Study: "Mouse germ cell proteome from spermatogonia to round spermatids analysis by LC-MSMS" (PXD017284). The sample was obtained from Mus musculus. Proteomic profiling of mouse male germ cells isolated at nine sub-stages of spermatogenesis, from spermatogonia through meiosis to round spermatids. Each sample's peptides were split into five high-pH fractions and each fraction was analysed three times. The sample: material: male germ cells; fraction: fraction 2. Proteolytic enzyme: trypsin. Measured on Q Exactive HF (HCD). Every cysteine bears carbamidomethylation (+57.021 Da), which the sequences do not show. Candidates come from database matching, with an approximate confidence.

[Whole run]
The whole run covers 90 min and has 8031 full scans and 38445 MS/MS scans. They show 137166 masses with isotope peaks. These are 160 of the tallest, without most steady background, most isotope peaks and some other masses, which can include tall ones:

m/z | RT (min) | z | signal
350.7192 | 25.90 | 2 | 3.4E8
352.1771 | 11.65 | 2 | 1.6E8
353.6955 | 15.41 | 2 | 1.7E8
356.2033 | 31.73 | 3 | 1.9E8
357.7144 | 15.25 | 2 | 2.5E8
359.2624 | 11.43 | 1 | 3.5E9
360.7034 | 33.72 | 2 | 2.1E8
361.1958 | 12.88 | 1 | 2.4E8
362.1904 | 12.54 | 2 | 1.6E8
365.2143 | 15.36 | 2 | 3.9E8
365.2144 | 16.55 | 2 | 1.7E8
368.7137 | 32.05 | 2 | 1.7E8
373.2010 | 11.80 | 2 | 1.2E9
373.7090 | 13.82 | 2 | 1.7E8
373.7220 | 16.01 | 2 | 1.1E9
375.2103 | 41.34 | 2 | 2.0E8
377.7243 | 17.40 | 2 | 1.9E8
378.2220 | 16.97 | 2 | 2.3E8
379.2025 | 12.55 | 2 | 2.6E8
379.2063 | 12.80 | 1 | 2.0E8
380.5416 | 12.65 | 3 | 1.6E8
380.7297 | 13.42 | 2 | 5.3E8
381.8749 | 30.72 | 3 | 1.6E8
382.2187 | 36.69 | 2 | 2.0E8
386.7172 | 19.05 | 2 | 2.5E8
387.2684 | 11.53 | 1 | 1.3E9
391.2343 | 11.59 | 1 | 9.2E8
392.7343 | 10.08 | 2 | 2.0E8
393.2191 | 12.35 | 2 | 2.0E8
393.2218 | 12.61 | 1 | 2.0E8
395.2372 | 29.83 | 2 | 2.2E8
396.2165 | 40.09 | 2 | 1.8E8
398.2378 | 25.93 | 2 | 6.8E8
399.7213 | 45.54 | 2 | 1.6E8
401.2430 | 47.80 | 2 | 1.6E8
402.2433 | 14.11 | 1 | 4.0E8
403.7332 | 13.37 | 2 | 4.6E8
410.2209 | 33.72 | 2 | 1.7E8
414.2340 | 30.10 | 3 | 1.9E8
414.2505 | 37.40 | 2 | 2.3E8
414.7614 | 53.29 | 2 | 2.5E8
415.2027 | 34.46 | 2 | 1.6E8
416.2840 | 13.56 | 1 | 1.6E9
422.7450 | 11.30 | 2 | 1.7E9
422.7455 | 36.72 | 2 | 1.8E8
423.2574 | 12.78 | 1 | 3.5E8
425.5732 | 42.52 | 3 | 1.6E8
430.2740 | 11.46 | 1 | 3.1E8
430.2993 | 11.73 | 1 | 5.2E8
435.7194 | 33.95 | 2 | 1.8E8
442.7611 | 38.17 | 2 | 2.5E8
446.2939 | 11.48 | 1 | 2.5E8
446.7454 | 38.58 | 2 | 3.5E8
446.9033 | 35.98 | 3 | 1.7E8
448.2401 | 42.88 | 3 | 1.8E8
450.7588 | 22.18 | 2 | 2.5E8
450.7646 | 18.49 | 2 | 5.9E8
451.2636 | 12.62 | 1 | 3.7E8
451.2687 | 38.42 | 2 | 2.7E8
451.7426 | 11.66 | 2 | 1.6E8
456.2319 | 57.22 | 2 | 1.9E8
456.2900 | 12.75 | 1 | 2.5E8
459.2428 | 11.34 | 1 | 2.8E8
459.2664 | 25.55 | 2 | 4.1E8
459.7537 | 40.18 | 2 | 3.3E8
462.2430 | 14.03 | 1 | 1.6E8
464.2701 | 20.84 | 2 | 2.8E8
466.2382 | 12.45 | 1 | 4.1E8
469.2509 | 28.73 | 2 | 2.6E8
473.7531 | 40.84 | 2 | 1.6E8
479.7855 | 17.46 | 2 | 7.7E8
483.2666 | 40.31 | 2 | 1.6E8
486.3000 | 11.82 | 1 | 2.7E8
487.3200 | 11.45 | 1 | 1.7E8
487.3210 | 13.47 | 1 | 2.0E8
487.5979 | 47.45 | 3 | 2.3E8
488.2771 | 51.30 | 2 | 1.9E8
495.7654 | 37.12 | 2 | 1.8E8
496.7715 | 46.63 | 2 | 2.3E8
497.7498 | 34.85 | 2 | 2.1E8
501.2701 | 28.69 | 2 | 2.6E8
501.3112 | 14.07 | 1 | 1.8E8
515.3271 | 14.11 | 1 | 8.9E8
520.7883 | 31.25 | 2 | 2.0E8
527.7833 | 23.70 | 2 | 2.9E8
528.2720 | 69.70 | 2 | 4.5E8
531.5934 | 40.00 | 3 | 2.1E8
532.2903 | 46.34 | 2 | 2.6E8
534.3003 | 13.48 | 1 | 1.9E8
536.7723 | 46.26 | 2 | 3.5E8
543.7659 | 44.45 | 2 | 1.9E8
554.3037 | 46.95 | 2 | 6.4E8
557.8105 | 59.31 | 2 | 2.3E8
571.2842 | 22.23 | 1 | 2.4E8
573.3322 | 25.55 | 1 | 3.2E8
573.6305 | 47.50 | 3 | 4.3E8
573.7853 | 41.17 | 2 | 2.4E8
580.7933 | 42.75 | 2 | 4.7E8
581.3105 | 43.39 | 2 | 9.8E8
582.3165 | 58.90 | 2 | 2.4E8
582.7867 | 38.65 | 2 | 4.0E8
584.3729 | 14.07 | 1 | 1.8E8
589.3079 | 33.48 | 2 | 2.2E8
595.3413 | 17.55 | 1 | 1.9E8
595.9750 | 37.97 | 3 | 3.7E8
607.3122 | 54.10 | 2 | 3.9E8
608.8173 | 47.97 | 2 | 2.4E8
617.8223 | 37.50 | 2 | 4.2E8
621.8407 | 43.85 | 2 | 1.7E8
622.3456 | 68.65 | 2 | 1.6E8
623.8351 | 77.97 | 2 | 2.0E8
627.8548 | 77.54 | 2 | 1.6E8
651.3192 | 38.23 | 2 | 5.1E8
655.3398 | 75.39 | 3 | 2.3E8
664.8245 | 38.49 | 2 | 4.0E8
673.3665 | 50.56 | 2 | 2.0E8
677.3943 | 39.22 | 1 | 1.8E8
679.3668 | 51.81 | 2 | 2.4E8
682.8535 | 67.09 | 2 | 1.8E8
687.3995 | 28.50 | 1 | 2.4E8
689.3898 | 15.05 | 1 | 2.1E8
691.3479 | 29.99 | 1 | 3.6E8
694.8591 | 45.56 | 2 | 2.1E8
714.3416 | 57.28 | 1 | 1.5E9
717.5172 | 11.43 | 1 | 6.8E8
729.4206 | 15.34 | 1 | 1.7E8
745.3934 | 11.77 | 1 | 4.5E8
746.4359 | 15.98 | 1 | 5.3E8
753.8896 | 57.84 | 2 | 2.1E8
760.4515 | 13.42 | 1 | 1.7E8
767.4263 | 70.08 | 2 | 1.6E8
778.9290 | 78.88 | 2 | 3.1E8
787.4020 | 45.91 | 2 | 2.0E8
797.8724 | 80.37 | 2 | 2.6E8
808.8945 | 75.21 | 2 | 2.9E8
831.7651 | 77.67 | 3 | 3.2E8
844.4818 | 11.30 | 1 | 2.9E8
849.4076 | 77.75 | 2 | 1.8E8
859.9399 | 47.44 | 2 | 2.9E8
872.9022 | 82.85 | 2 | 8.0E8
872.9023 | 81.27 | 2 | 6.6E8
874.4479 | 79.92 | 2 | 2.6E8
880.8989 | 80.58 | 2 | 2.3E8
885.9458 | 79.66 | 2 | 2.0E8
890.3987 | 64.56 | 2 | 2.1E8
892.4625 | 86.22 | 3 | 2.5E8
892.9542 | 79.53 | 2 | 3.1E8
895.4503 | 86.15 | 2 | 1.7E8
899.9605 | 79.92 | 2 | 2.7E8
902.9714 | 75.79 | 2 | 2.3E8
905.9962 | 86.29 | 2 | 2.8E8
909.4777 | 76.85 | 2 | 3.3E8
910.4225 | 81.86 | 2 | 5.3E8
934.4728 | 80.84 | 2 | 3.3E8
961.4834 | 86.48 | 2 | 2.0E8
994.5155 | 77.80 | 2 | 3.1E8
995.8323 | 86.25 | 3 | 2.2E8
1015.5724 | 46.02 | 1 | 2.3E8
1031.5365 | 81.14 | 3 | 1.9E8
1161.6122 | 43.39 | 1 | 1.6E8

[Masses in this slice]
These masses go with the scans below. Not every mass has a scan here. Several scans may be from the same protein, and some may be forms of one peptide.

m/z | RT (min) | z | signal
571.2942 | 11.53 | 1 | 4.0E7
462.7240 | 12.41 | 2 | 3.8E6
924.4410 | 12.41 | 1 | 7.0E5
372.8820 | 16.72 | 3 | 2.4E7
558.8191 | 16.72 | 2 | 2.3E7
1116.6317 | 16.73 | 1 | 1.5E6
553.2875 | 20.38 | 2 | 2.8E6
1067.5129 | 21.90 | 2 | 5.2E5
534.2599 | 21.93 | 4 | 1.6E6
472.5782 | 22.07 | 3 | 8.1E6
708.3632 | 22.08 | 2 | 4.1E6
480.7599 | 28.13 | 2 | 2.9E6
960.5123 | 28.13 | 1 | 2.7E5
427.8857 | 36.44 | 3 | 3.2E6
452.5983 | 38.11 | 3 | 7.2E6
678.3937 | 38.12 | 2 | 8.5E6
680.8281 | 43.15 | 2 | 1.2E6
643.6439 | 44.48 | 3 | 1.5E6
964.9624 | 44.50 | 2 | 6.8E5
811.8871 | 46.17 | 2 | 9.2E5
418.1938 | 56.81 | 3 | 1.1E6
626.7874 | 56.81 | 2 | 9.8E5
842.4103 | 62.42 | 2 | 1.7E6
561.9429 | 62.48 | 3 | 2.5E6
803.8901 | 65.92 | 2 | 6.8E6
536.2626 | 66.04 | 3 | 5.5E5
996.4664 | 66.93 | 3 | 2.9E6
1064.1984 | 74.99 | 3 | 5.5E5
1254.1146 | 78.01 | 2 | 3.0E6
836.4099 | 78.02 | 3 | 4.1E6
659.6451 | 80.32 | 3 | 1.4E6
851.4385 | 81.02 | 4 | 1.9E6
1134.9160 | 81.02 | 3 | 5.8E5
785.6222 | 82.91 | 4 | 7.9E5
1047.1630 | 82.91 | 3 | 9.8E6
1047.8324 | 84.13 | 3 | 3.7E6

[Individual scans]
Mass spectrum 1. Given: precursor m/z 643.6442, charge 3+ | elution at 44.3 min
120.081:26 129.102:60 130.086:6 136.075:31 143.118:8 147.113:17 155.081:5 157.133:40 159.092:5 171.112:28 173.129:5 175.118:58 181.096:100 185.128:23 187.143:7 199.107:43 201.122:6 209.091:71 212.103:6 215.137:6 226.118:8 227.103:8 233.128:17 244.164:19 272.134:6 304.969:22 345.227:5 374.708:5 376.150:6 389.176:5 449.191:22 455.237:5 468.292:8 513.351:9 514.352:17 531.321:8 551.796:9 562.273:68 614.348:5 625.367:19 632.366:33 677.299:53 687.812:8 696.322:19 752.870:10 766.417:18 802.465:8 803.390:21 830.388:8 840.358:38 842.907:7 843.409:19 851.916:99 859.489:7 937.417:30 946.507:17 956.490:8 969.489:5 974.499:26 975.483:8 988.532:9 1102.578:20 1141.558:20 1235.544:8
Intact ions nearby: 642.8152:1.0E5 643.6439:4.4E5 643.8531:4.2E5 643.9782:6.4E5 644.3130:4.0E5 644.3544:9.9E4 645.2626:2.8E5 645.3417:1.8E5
Ions assigned: 136.075 = Imm-Y | 175.118 = y1 | 187.143 = int TI-CO | 199.107 = a2 | 209.091 = b2-H2O | 212.103 = int PN | 215.137 = int TI | 227.103 = b2 | 272.134 = y2-NH3 | 376.150 = int PYD | 449.191 = y3 | 455.237 = int RPNS | 468.292 = int PTIR | 562.273 = y4 | 677.299 = y5 | 687.812 = y11-NH3++ | 696.322 = y11++ | 752.870 = y12++ | 803.390 = y13++ | 840.358 = y6 | 842.907 = y14-H2O++ | 843.409 = y14-NH3++ | 851.916 = y14++ | 937.417 = y7 | 974.499 = b9-H2O | 975.483 = b9-NH3 | 1235.544 = y10
ID: EPPTIRPNSPYDLCNR
Probability correct: 99%
From: Ubiquitin carboxyl-terminal hydrolase 28 (Usp28, Q5I043)

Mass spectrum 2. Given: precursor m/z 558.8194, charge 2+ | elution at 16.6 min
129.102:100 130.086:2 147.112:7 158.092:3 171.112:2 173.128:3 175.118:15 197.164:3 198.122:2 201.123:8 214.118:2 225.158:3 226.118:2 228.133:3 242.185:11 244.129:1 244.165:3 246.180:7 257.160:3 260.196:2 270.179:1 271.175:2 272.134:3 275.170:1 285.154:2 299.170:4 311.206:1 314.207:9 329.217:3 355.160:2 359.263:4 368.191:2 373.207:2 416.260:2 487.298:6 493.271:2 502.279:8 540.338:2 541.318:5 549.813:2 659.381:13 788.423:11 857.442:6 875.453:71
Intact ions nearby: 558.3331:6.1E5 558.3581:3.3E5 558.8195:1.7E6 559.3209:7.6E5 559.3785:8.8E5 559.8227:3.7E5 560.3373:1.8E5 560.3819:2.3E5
Ions assigned: 158.092 = y1-NH3 | 171.112 = int AV | 175.118 = y1 | 214.118 = int AAA | 225.158 = b2-NH3 | 226.118 = int TAA-H2O | 242.185 = b2 | 244.129 = int TAA | 257.160 = y2-NH3 | 285.154 = int AAAA | 311.206 = b3-H2O | 329.217 = b3 | 416.260 = y4 | 487.298 = y5 | 493.271 = y10-H2O++ | 502.279 = y10++ | 549.813 = parent-H2O++ | 659.381 = y7 | 788.423 = y8 | 857.442 = y9-H2O | 875.453 = y9
ID: LKSETAAAAVR
Probability correct: 99%
From: Ubiquitin-like modifier-activating enzyme 1 Y (Uba1y, P31254)

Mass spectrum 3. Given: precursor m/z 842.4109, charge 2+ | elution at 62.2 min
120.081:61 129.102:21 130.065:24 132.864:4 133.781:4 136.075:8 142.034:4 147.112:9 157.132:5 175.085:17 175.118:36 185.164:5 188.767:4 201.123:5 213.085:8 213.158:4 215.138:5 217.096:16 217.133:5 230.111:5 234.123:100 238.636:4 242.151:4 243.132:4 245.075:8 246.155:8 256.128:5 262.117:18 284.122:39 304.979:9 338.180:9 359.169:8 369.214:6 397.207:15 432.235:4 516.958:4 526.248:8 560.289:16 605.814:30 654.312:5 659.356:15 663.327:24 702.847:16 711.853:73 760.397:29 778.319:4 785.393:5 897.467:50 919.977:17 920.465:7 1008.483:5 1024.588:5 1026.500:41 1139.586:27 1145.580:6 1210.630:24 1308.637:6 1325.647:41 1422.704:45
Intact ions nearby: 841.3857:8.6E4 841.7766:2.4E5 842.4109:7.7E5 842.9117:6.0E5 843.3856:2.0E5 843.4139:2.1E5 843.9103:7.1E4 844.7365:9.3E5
Ions assigned: 120.081 = Imm-F | 175.118 = y1 | 201.123 = int TV | 213.085 = int PN(deam) | 215.138 = int IE-CO | 234.123 = a2 | 243.132 = int IE | 246.155 = y2 | 262.117 = b2 | 284.122 = int PN(deam)A | 338.180 = int HTV | 359.169 = b3 | 397.207 = int PN(deam)AI | 432.235 = y3 | 526.248 = int PN(deam)AIE | 560.289 = y4 | 605.814 = y10++ | 659.356 = y5 | 663.327 = y11++ | 702.847 = y12-H2O++ | 711.853 = y12++ | 760.397 = y6 | 785.393 = y13++ | 897.467 = y7 | 1008.483 = y8-H2O | 1026.500 = y8 | 1139.586 = y9 | 1210.630 = y10 | 1308.637 = y11-NH3 | 1325.647 = y11 | 1422.704 = y12
ID: NFPN(deam)AIEHTVQWAR
Probability correct: 99%
From: Ubiquitin-like modifier-activating enzyme 1 Y (Uba1y, P31254)

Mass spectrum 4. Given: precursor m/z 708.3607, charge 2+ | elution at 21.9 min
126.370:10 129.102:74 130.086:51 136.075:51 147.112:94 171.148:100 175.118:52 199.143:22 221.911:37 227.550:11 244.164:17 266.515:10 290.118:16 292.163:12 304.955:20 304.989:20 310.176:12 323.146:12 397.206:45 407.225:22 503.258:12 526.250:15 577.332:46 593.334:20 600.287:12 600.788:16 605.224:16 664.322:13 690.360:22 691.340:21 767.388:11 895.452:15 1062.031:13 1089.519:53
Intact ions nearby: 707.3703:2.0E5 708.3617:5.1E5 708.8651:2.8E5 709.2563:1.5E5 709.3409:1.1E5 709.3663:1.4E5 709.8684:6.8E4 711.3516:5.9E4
Ions assigned: 129.102 = y1-H2O | 130.086 = y1-NH3 | 136.075 = Imm-Y | 147.112 = y1 | 171.148 = a2 | 199.143 = b2 | 292.163 = y2-H2O | 310.176 = y2 | 323.146 = int QGH | 397.206 = y3 | 526.250 = y4 | 600.287 = y10-H2O++ | 600.788 = y10-NH3++ | 767.388 = y6 | 895.452 = y7 | 1089.519 = y9
ID: VVQGHQQLESYK
Probability correct: 99%
From: Ubiquitin-like modifier-activating enzyme 1 Y (Uba1y, P31254)

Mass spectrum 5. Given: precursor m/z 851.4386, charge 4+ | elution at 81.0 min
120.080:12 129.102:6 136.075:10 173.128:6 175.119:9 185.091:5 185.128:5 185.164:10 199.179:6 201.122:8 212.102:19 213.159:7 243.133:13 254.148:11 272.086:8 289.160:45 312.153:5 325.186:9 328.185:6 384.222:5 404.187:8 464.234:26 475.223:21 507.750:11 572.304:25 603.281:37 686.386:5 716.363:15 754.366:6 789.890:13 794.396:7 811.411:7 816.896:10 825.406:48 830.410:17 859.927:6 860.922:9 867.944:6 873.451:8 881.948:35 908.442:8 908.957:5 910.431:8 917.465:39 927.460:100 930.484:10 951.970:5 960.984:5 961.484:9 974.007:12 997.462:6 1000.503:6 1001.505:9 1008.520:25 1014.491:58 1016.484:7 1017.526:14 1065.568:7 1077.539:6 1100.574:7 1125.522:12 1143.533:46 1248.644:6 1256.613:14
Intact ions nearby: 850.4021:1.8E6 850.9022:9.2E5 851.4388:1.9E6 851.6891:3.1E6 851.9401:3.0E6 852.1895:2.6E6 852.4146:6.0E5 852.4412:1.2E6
Ions assigned: 173.128 = int LS-CO | 175.119 = y1 | 185.091 = int SP | 185.128 = int AI | 185.164 = a2 | 201.122 = int LS | 212.102 = int PN | 213.159 = b2 | 243.133 = int LE | 289.160 = y2 | 325.186 = int PNI | 328.185 = b3 | 384.222 = int LQAA | 404.187 = y3 | 464.234 = y8++ | 475.223 = y4 | 507.750 = y9++ | 603.281 = y5 | 716.363 = y6 | 754.366 = b13++ | 789.890 = b14++ | 794.396 = b7 | 816.896 = b15-NH3++ | 825.406 = b15++ | 830.410 = y7 | 881.948 = b16++ | 908.442 = b8 | 908.957 = b17-NH3++ | 910.431 = y8-NH3 | 917.465 = b17++ | 927.460 = y8 | 974.007 = b18++ | 997.462 = y9-NH3 | 1008.520 = b19-H2O++ | 1014.491 = y9 | 1017.526 = b19++ | 1125.522 = y10-H2O | 1143.533 = y10 | 1256.613 = y11
ID: VIDLTHDNKDDLQAAIALSLLESPNIQADNR
Probability correct: 99%
From: Ubiquitin carboxyl-terminal hydrolase 28 (Usp28, Q5I043)

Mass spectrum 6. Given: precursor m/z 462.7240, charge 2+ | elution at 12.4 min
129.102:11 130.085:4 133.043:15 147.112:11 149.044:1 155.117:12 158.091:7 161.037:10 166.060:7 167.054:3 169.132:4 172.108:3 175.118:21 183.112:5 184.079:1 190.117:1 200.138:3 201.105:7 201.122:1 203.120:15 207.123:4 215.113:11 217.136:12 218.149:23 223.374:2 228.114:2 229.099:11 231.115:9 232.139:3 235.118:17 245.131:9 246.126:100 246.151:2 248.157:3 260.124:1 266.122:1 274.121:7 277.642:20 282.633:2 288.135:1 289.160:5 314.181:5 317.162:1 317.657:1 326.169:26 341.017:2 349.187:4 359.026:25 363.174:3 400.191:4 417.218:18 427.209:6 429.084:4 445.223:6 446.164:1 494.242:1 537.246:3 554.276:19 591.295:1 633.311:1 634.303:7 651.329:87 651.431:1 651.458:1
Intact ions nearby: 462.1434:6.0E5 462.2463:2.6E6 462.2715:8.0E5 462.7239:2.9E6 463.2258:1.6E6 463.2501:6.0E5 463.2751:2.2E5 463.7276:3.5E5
Ions assigned: 133.043 = a1 | 158.091 = y1-NH3 | 175.118 = y1 | 207.123 = int PH-CO | 235.118 = int PH | 246.126 = a2 | 266.122 = int HQ | 274.121 = b2 | 277.642 = y4++ | 289.160 = y2 | 317.657 = y5-NH3++ | 326.169 = y5++ | 363.174 = int PHQ | 400.191 = y3-NH3 | 417.218 = y3 | 537.246 = y4-NH3 | 554.276 = y4 | 634.303 = y5-NH3 | 651.329 = y5
ID: CLPHQNR
Probability correct: 99%
From: Ubiquitin-like modifier-activating enzyme 1 Y (Uba1y, P31254)

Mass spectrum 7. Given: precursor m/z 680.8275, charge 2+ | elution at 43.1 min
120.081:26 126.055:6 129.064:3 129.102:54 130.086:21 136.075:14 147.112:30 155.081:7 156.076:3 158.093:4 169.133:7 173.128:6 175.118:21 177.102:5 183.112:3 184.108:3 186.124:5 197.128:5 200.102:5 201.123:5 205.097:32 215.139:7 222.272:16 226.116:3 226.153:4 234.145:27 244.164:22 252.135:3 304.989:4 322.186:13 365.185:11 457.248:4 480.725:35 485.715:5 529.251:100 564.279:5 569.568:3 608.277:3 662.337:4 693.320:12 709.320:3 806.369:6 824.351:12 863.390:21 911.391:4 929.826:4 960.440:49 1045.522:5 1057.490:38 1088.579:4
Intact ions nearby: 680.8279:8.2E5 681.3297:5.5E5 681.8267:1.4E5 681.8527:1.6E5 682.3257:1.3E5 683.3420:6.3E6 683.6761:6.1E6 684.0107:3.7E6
Ions assigned: 120.081 = Imm-F | 129.102 = y1-H2O | 130.086 = y1-NH3 | 147.112 = y1 | 155.081 = int PG | 169.133 = int VP-CO | 177.102 = a2 | 197.128 = int VP | 205.097 = b2 | 234.145 = y2 | 252.135 = int PPG | 365.185 = y3 | 480.725 = y9++ | 529.251 = y10++ | 564.279 = int PPGPTN | 608.277 = y5 | 709.320 = y6 | 806.369 = y7 | 863.390 = y8 | 960.440 = y9 | 1057.490 = y10
ID: FGVPPGPTNEMSK
Probability correct: 99%
From: Ubiquitin-like modifier-activating enzyme 1 Y (Uba1y, P31254)

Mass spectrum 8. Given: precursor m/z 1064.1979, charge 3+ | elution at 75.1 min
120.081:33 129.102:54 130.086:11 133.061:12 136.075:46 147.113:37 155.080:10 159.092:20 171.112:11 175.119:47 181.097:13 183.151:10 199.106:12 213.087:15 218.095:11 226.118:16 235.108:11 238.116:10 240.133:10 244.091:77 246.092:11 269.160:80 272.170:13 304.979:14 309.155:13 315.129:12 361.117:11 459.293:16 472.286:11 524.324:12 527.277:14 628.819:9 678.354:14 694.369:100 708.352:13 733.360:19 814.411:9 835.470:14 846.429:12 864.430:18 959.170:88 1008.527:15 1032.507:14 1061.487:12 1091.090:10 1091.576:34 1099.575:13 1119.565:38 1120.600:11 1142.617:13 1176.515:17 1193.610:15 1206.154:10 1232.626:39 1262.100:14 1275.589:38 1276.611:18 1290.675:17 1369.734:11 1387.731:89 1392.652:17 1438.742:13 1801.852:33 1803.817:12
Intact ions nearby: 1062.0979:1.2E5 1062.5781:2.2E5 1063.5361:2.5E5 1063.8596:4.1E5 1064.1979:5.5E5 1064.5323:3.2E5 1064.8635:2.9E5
Ions assigned: 155.080 = b2 | 159.092 = Imm-W | 238.116 = b3-H2O | 269.160 = y2 | 309.155 = b4-H2O | 315.129 = int GQE | 524.324 = y5 | 527.277 = b6 | 694.369 = y15++ | 1119.565 = y12-NH3 | 1193.610 = y13 | 1290.675 = y14 | 1369.734 = y15-H2O | 1387.731 = y15 | 1801.852 = b18
ID: GPTASLPASDHPGQEAWVPPGQGLGAADVGVHL via the M+2 peak
Probability correct: 60%
From: BLOC-2 complex member HPS6 (Hps6, Q8BLY7), if the peptide is right

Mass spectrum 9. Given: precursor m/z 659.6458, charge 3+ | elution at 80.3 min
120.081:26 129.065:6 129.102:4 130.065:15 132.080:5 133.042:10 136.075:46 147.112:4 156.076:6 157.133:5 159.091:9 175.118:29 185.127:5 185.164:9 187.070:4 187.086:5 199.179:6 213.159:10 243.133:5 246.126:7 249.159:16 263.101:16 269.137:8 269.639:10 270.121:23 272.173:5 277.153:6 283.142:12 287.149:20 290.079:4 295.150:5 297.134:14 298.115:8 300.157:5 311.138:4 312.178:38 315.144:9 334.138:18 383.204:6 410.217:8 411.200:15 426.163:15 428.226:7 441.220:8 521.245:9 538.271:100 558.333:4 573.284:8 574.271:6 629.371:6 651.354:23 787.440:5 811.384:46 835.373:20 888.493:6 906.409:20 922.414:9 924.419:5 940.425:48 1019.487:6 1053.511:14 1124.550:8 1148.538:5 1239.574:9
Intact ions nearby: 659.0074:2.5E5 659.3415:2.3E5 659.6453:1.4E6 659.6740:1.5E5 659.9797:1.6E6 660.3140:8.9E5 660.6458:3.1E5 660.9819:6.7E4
Ions assigned: 120.081 = Imm-F | 133.042 = Imm-C(cam) | 136.075 = Imm-Y | 157.133 = int AL-CO | 159.091 = Imm-W | 175.118 = y1 | 185.127 = int AL | 187.070 = int DA | 243.133 = int LE | 249.159 = int LY-CO | 263.101 = int FD | 269.639 = y4++ | 277.153 = int LY | 283.142 = int YF-CO | 287.149 = a2 | 290.079 = int EC | 295.150 = y2-NH3 | 297.134 = b2-H2O | 298.115 = b2-NH3 | 311.138 = int YF | 312.178 = y2 | 315.144 = b2 | 334.138 = int FDA | 410.217 = b3-H2O | 411.200 = b3-NH3 | 426.163 = int YFD | 428.226 = b3 | 441.220 = y3 | 521.245 = y4-NH3 | 538.271 = y4 | 573.284 = b4-H2O | 651.354 = y5 | 811.384 = y6 | 835.373 = b6-H2O | 906.409 = b7-H2O | 922.414 = y7-H2O | 924.419 = b7 | 940.425 = y7 | 1019.487 = b8-H2O | 1053.511 = y8 | 1124.550 = y9 | 1148.538 = b9-H2O | 1239.574 = y10
ID: QWLYFDALECLPEHR
Probability correct: 99%
From: Ubiquitin-like modifier-activating enzyme 1 Y (Uba1y, P31254)

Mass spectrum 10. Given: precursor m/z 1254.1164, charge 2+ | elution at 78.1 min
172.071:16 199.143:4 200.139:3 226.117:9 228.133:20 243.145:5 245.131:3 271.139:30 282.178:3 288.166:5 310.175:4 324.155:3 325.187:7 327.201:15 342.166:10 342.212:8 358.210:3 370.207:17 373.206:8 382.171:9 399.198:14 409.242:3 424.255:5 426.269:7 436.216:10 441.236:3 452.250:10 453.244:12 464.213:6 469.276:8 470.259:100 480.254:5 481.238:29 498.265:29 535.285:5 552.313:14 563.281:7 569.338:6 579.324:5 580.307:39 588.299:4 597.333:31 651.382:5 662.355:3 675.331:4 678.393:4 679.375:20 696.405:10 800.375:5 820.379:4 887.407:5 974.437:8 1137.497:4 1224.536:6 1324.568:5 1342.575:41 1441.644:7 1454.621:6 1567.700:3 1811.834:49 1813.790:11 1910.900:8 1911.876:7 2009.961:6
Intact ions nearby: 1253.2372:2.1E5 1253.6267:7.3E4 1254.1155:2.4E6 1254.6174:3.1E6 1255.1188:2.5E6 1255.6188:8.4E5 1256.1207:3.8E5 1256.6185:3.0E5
Ions assigned: 172.071 = b2 | 199.143 = int VV | 200.139 = int VQ-CO | 228.133 = int VQ | 243.145 = a3 | 271.139 = b3 | 324.155 = int PPE | 327.201 = int VQV | 358.210 = int PFL | 373.206 = y3 | 382.171 = b4-NH3 | 399.198 = b4 | 426.269 = int VQVV | 452.250 = y4-H2O | 470.259 = y4 | 480.254 = b5-H2O | 481.238 = b5-NH3 | 498.265 = b5 | 569.338 = a6 | 579.324 = b6-H2O | 580.307 = b6-NH3 | 588.299 = int PFLTE | 597.333 = b6 | 675.331 = int PFLTES | 678.393 = b7-H2O | 679.375 = b7-NH3 | 696.405 = b7 | 800.375 = y7 | 887.407 = y8 | 974.437 = y9 | 1137.497 = y10 | 1224.536 = y11 | 1454.621 = y13 | 1567.700 = y14 | 1811.834 = y16 | 1910.900 = y17 | 2009.961 = y18
ID: GNVQVVVPFLTESYSSSQDPPEK
Probability correct: 98%
From: Ubiquitin-like modifier-activating enzyme 1 Y (Uba1y, P31254)

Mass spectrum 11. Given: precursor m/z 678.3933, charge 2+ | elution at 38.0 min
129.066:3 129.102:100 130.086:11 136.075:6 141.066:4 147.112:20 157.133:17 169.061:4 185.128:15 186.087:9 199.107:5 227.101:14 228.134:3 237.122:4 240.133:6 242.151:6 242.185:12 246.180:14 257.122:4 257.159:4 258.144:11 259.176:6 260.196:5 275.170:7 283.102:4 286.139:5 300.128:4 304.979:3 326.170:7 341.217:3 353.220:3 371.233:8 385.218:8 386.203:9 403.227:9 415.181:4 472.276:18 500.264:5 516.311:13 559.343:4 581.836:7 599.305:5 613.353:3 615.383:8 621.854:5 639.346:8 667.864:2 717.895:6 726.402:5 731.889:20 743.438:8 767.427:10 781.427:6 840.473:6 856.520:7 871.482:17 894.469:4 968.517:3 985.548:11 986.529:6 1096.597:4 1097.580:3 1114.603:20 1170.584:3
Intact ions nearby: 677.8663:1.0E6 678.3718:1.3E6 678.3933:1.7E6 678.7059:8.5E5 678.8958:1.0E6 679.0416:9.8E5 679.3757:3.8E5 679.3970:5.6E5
Ions assigned: 129.102 = y1-H2O | 130.086 = y1-NH3 | 147.112 = y1 | 242.185 = b2 | 257.159 = y2-H2O | 258.144 = y2-NH3 | 275.170 = y2 | 341.217 = int IQV | 353.220 = b3-H2O | 385.218 = y3-H2O | 386.203 = y3-NH3 | 403.227 = y3 | 472.276 = a4 | 500.264 = b4 | 516.311 = y4 | 613.353 = b5 | 615.383 = y5 | 621.854 = y10++ | 743.438 = y6 | 840.473 = b7 | 856.520 = y7 | 1096.597 = y9-H2O | 1097.580 = y9-NH3 | 1114.603 = y9
ID: LKEEIQVLQQK
Probability correct: 99%
From: Ubiquitin carboxyl-terminal hydrolase 28 (Usp28, Q5I043)

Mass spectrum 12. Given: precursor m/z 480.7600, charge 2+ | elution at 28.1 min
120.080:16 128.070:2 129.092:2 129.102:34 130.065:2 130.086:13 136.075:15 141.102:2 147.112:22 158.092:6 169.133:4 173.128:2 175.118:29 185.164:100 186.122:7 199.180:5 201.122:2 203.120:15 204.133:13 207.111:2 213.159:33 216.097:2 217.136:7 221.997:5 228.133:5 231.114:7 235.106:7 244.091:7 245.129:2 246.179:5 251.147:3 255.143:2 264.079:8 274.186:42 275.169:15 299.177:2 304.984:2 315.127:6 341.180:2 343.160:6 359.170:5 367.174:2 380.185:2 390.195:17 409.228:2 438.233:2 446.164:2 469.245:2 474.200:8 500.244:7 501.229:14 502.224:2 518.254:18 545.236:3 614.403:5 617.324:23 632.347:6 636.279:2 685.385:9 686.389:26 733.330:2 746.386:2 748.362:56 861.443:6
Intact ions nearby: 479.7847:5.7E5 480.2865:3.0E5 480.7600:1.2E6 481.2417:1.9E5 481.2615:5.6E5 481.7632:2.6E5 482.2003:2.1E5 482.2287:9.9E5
Ions assigned: 129.102 = y1-H2O | 130.086 = y1-NH3 | 147.112 = y1 | 185.164 = a2 | 186.122 = y2-H2O | 203.120 = int MV-CO | 204.133 = y2 | 213.159 = b2 | 216.097 = int QD-CO | 217.136 = int IM-CO | 228.133 = int VQ | 231.114 = int MV | 244.091 = int QD | 245.129 = int IM | 275.169 = y3 | 315.127 = int QDA | 343.160 = int VQD | 359.170 = int MVQ | 390.195 = y4 | 474.200 = int MVQD | 500.244 = y5-H2O | 501.229 = y5-NH3 | 518.254 = y5 | 617.324 = y6 | 748.362 = y7 | 861.443 = y8
ID: VIMVQDAGK
Probability correct: 99%
From: Protein ECT2 (Ect2, Q07139)

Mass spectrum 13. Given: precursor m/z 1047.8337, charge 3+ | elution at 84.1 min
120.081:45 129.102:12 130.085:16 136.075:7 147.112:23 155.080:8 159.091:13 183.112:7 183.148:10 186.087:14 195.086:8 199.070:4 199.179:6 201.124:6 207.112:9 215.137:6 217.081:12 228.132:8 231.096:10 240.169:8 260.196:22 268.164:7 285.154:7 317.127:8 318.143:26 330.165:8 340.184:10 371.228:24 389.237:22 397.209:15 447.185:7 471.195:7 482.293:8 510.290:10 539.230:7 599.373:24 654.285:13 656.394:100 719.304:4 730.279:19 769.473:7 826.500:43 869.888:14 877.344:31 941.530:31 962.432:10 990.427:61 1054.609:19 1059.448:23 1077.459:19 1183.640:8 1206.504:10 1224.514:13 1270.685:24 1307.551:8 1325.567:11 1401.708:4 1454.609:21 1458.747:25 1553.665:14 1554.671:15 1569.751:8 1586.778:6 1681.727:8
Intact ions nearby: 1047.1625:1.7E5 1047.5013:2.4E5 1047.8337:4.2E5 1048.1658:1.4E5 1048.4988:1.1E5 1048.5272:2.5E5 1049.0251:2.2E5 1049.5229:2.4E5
Ions assigned: 120.081 = Imm-F | 129.102 = y1-H2O | 130.085 = y1-NH3 | 147.112 = y1 | 155.080 = int GP | 183.112 = int IS-H2O | 186.087 = int QG | 195.086 = b2 | 199.070 = int ES-H2O | 201.124 = int IS | 217.081 = int ES | 228.132 = int VQ | 231.096 = int TE | 260.196 = y2 | 268.164 = int IGP | 285.154 = int VQG | 317.127 = int QGM | 330.165 = int TEV | 340.184 = int PIE | 371.228 = y3-H2O | 389.237 = y3 | 397.209 = int GPIE | 471.195 = b4 | 539.230 = b10++ | 599.373 = y5 | 654.285 = b12-H2O++ | 656.394 = y6 | 730.279 = b7 | 769.473 = y7 | 826.500 = y8 | 869.888 = b16++ | 877.344 = b8 | 941.530 = y9 | 962.432 = a9 | 990.427 = b9 | 1054.609 = y10 | 1059.448 = b10-H2O | 1077.459 = b10 | 1183.640 = y11 | 1206.504 = b11-H2O | 1224.514 = b11 | 1270.685 = y12 | 1307.551 = b12-H2O | 1325.567 = b12 | 1401.708 = y13 | 1454.609 = b13 | 1458.747 = y14 | 1553.665 = b14 | 1554.671 = b14 M+1 | 1569.751 = y15-NH3 | 1586.778 = y15 | 1681.727 = b15
ID: HGFESGDFISFTEVQGMSELN(deam)GIGPIEIK via the M+2 peak
Probability correct: 90%
From: Ubiquitin-like modifier-activating enzyme 1 Y (Uba1y, P31254)

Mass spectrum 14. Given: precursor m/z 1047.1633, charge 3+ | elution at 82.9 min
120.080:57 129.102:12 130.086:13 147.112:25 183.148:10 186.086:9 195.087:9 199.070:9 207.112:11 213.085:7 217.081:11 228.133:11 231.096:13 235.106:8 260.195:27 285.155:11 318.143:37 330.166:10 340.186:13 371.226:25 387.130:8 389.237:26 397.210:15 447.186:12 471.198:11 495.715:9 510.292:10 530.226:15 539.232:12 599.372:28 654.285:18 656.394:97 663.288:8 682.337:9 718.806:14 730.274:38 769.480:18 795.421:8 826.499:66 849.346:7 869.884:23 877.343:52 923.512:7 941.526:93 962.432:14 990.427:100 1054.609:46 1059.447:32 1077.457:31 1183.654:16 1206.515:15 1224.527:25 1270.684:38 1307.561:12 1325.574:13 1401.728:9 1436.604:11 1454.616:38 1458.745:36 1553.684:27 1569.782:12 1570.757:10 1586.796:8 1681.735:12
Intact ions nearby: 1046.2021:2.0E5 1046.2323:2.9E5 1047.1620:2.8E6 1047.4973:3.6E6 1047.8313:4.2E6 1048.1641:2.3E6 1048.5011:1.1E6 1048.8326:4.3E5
Ions assigned: 120.080 = Imm-F | 129.102 = y1-H2O | 130.086 = y1-NH3 | 147.112 = y1 | 186.086 = int QG | 195.087 = b2 | 199.070 = int ES-H2O | 207.112 = int SF-CO | 213.085 = int TE-H2O | 217.081 = int ES | 228.133 = int VQ | 231.096 = int TE | 235.106 = int SF | 260.195 = y2 | 285.155 = int VQG | 330.166 = int TEV | 340.186 = int PIE | 371.226 = y3-H2O | 389.237 = y3 | 397.210 = int GPIE | 471.198 = b4 | 495.715 = b9++ | 530.226 = b10-H2O++ | 539.232 = b10++ | 599.372 = y5 | 654.285 = b12-H2O++ | 656.394 = y6 | 663.288 = b12++ | 718.806 = b13-H2O++ | 730.274 = b7 | 769.480 = y7 | 826.499 = y8 | 849.346 = a8 | 869.884 = b16++ | 877.343 = b8 | 923.512 = y9-H2O | 941.526 = y9 | 962.432 = a9 | 990.427 = b9 | 1054.609 = y10 | 1059.447 = b10-H2O | 1077.457 = b10 | 1183.654 = y11 | 1206.515 = b11-H2O | 1224.527 = b11 | 1270.684 = y12 | 1307.561 = b12-H2O | 1325.574 = b12 | 1401.728 = y13 | 1436.604 = b13-H2O | 1454.616 = b13 | 1458.745 = y14 | 1553.684 = b14 | 1569.782 = y15-NH3 | 1586.796 = y15 | 1681.735 = b15
ID: HGFESGDFISFTEVQGMSELN(deam)GIGPIEIK
Probability correct: 99%
From: Ubiquitin-like modifier-activating enzyme 1 Y (Uba1y, P31254)

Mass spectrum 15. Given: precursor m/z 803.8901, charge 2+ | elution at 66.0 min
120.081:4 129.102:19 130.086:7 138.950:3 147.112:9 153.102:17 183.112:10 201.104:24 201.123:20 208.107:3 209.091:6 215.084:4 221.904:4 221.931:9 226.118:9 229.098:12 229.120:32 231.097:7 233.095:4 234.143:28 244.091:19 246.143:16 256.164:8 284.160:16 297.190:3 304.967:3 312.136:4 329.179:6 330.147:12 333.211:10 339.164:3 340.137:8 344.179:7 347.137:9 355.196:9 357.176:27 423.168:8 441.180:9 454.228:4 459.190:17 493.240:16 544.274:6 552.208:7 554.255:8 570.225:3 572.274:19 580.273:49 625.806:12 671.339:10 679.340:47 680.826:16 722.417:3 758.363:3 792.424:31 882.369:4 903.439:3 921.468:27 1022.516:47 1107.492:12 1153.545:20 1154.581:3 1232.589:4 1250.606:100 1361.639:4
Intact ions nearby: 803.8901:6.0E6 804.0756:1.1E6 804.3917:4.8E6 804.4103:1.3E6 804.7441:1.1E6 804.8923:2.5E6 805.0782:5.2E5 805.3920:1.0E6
Ions assigned: 129.102 = y1-H2O | 130.086 = y1-NH3 | 147.112 = y1 | 201.104 = int PM-CO | 201.123 = a2 | 215.084 = int MT-H2O | 226.118 = int QP | 229.098 = int PM | 229.120 = b2 | 231.097 = int TE | 233.095 = int MT | 234.143 = y2 | 244.091 = int DQ | 312.136 = int PMT-H2O | 329.179 = a3 | 330.147 = int PMT | 333.211 = y3 | 339.164 = b3-H2O | 344.179 = int TEI | 347.137 = int VSC | 357.176 = b3 | 454.228 = b4 | 459.190 = int PMTE | 493.240 = y4 | 572.274 = int PMTEI | 580.273 = y5 | 625.806 = y11++ | 671.339 = int PMTEIV | 679.340 = y6 | 680.826 = y12-H2O++ | 792.424 = y7 | 921.468 = y8 | 1022.516 = y9 | 1153.545 = y10 | 1232.589 = y11-H2O | 1250.606 = y11 | 1361.639 = y12-NH3
ID: LDQPMTEIVSCVSK
Probability correct: 99%
From: Ubiquitin-like modifier-activating enzyme 1 Y (Uba1y, P31254)

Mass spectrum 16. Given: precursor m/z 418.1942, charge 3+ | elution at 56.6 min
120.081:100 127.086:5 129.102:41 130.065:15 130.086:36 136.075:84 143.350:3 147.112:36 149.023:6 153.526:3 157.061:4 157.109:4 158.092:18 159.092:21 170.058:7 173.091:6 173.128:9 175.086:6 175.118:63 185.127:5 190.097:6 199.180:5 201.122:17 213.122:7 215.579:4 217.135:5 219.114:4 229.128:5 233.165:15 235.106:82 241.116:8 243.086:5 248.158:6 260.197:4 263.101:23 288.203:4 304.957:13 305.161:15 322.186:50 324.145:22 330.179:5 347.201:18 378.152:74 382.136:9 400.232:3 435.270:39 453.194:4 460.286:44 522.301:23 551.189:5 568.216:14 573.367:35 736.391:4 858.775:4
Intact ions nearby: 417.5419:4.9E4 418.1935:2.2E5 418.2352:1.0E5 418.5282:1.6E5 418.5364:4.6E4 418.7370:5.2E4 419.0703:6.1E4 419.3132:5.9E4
Ions assigned: 120.081 = Imm-F | 136.075 = Imm-Y | 157.109 = y1-H2O | 158.092 = y1-NH3 | 159.092 = Imm-W | 173.128 = int SL-CO | 175.118 = y1 | 201.122 = int SL | 305.161 = y2-NH3 | 322.186 = y2 | 324.145 = b2 | 382.136 = int HED | 435.270 = y3 | 522.301 = y4 | 568.216 = b4
ID: WHEDYSLFR
Probability correct: 99%
From: Ubiquitin carboxyl-terminal hydrolase 28 (Usp28, Q5I043)

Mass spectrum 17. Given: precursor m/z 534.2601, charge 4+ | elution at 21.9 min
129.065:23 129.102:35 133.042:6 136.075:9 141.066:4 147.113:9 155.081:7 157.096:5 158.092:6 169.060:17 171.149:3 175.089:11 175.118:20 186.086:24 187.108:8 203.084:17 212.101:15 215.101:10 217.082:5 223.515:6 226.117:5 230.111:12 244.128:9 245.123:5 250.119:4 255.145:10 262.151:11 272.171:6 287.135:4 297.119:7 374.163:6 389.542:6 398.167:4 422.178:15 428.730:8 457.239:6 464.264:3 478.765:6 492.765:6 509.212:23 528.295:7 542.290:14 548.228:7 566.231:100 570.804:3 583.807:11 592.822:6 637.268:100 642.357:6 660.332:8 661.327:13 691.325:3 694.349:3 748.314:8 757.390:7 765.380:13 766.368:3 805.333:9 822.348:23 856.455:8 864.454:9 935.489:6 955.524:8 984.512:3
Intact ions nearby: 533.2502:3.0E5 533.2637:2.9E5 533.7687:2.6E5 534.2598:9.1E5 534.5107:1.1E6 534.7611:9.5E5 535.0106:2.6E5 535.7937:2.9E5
Ions assigned: 129.065 = int GA | 129.102 = int VG-CO | 133.042 = Imm-C(cam) | 157.096 = int VG | 158.092 = y1-NH3 | 175.118 = y1 | 186.086 = int QG | 187.108 = int VD-CO | 203.084 = y3-NH3++ | 212.101 = int TQ-H2O | 215.101 = int VD | 226.117 = b2-H2O | 230.111 = int TQ | 244.128 = b2 | 245.123 = y2-NH3 | 262.151 = y2 | 287.135 = int TQG | 374.163 = y7-H2O++ | 398.167 = b4-NH3 | 422.178 = y3 | 428.730 = b8++ | 457.239 = b14+++ | 509.212 = y4 | 542.290 = b11++ | 548.228 = y5-H2O | 566.231 = y5 | 583.807 = b12-H2O++ | 592.822 = b12++ | 637.268 = y6 | 642.357 = b6 | 748.314 = y7-NH3 | 757.390 = b7 | 805.333 = y8-NH3 | 822.348 = y8 | 856.455 = b8 | 955.524 = b9
ID: KDGNKVDVVGATQGQAGSCSR
Probability correct: 99%
From: Eukaryotic translation initiation factor 4B (Eif4b, Q8BGD9)

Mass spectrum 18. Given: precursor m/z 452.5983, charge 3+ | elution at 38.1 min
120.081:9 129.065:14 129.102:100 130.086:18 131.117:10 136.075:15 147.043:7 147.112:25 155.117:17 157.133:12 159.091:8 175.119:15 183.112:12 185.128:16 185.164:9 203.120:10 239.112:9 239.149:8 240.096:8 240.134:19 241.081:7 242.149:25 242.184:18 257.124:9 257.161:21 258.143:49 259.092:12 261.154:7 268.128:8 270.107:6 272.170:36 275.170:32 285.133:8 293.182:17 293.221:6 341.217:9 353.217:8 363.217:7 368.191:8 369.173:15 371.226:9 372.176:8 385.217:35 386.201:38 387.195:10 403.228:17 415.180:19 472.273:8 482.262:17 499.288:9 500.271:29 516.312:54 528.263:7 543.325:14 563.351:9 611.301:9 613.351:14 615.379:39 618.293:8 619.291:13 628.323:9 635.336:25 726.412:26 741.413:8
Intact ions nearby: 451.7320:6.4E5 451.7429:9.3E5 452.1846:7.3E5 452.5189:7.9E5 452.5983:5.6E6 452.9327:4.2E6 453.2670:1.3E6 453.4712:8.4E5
Same neutral mass as scan 11, in a different charge state and at about the same time. Shared peaks include scan 11's b2, b4, b5, y1, y2, y3, y4 and y5.
Ions assigned: 129.102 = y1-H2O | 130.086 = y1-NH3 | 147.112 = y1 | 242.184 = b2 | 257.161 = y2-H2O | 258.143 = y2-NH3 | 275.170 = y2 | 341.217 = int IQV | 353.217 = b3-H2O | 371.226 = b3 | 372.176 = int EEI | 385.217 = y3-H2O | 386.201 = y3-NH3 | 403.228 = y3 | 472.273 = a4 | 482.262 = b4-H2O | 499.288 = y4-NH3 | 500.271 = b4 | 516.312 = y4 | 613.351 = b5 | 615.379 = y5 | 726.412 = y6-NH3 | 741.413 = b6
ID: LKEEIQVLQQK
Probability correct: 99%
From: Ubiquitin carboxyl-terminal hydrolase 28 (Usp28, Q5I043)

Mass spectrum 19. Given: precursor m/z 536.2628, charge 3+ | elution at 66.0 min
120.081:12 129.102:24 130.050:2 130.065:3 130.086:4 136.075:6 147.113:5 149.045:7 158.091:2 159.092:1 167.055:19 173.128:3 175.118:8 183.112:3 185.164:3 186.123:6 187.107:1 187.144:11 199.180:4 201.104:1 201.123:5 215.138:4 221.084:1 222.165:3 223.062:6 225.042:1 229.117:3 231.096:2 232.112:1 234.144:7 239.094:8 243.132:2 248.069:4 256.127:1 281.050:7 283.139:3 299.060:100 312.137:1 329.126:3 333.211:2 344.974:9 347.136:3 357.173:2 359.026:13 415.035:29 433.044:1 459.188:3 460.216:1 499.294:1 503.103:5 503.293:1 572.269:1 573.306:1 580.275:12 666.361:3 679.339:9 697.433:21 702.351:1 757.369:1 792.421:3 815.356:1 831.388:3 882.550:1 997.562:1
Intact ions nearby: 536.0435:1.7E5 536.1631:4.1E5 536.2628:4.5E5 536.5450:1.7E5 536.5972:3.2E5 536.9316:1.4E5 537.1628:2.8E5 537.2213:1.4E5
The same neutral mass as scan 15, at another charge and at about the same time. Shared peaks include that scan's b2, b3, y1, y2, y3, y5, y6 and y7.
Ions assigned: 129.102 = y1-H2O | 130.086 = y1-NH3 | 147.113 = y1 | 201.123 = a2 | 229.117 = b2 | 234.144 = y2 | 333.211 = y3 | 357.173 = b3 | 580.275 = y5 | 679.339 = y6 | 792.421 = y7 | 815.356 = b7
ID: LDQPMTEIVSCVSK
Probability correct: 90%
From: Ubiquitin-like modifier-activating enzyme 1 Y (Uba1y, P31254)

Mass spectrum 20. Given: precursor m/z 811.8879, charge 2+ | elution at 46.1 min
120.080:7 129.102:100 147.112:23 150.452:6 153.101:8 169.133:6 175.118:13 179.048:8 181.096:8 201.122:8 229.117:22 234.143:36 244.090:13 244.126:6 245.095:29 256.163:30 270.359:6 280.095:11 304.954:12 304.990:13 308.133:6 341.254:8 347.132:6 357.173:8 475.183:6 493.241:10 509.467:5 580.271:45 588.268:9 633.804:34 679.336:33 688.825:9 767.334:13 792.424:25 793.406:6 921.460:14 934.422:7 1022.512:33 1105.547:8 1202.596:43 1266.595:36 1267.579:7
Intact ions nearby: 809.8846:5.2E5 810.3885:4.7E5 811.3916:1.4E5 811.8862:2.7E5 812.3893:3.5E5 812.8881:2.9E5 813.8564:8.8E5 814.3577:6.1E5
Against scan 19, the neutral mass is about 15.99 Da heavier. Shared peaks include scan 19's b2, b3, y1, y2, y5, y6 and y7.
Ions assigned: 129.102 = y1-H2O | 147.112 = y1 | 201.122 = a2 | 229.117 = b2 | 234.143 = y2 | 244.090 = int DQ | 245.095 = int PM(ox) | 357.173 = b3 | 475.183 = int PM(ox)TE | 493.241 = y4 | 580.271 = y5 | 588.268 = int PM(ox)TEI | 633.804 = y11++ | 679.336 = y6 | 688.825 = y12-H2O++ | 792.424 = y7 | 921.460 = y8 | 1022.512 = y9 | 1105.547 = y10-CH4SO | 1202.596 = y11-CH4SO | 1266.595 = y11
ID: LDQPM(ox)TEIVSCVSK
Probability correct: 99%
From: Ubiquitin-like modifier-activating enzyme 1 Y (Uba1y, P31254)

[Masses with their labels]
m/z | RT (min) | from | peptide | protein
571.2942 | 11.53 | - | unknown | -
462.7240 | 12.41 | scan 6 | CLPHQNR | Uba1y
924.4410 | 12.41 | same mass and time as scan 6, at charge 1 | CLPHQNR | Uba1y
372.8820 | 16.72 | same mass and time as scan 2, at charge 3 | LKSETAAAAVR | Uba1y
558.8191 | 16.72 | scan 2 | LKSETAAAAVR | Uba1y
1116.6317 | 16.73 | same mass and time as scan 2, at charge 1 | LKSETAAAAVR | Uba1y
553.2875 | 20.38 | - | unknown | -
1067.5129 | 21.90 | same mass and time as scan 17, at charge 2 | KDGNKVDVVGATQGQAGSCSR | Eif4b
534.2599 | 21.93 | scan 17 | KDGNKVDVVGATQGQAGSCSR | Eif4b
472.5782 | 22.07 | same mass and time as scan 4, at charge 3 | VVQGHQQLESYK | Uba1y
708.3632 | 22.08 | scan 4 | VVQGHQQLESYK | Uba1y
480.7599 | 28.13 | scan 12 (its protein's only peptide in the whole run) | VIMVQDAGK | Ect2 (rests on one peptide)
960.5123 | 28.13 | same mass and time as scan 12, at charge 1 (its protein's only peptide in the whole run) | VIMVQDAGK | Ect2 (rests on one peptide)
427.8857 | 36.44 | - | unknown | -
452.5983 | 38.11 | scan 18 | LKEEIQVLQQK | Usp28
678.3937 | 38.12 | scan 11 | LKEEIQVLQQK | Usp28
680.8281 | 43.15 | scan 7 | FGVPPGPTNEMSK | Uba1y
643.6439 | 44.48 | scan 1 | EPPTIRPNSPYDLCNR | Usp28
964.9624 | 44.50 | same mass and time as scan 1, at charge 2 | EPPTIRPNSPYDLCNR | Usp28
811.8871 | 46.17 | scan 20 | LDQPM(ox)TEIVSCVSK | Uba1y
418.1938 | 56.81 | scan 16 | WHEDYSLFR | Usp28
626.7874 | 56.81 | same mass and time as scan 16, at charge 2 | WHEDYSLFR | Usp28
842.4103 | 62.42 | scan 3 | NFPN(deam)AIEHTVQWAR | Uba1y
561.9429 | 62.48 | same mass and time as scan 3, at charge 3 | NFPN(deam)AIEHTVQWAR | Uba1y
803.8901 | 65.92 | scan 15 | LDQPMTEIVSCVSK | Uba1y
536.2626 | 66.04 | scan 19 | LDQPMTEIVSCVSK | Uba1y
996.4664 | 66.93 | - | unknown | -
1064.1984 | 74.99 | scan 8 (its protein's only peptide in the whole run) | GPTASLPASDHPGQEAWVPPGQGLGAADVGVHL via the M+2 peak (uncertain) | Hps6, if the peptide is right (rests on one peptide)
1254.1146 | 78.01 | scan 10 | GNVQVVVPFLTESYSSSQDPPEK | Uba1y
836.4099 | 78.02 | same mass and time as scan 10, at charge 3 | GNVQVVVPFLTESYSSSQDPPEK | Uba1y
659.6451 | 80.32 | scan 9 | QWLYFDALECLPEHR | Uba1y
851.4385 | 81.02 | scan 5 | VIDLTHDNKDDLQAAIALSLLESPNIQADNR | Usp28
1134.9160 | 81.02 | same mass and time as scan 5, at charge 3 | VIDLTHDNKDDLQAAIALSLLESPNIQADNR | Usp28
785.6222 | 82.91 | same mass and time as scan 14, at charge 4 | HGFESGDFISFTEVQGMSELN(deam)GIGPIEIK | Uba1y
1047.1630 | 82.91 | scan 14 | HGFESGDFISFTEVQGMSELN(deam)GIGPIEIK | Uba1y
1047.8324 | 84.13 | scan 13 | HGFESGDFISFTEVQGMSELN(deam)GIGPIEIK via the M+2 peak | Uba1y

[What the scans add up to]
- Scans 1, 5, 11, 16 and 18: 4 peptides of Ubiquitin carboxyl-terminal hydrolase 28 (Usp28, Q5I043). These scans cover residues 91-121, 416-426, 862-870 and 1019-1034 of its 1051 residues.
- Scans 2, 3, 4, 6, 7, 9, 10, 13, 14, 15, 19 and 20: 9 peptides of Ubiquitin-like modifier-activating enzyme 1 Y (Uba1y, P31254). These scans cover residues 31-43, 239-267, 421-435, 443-449, 526-536, 604-626, 635-648, 912-923 and 1011-1024 of its 1058 residues.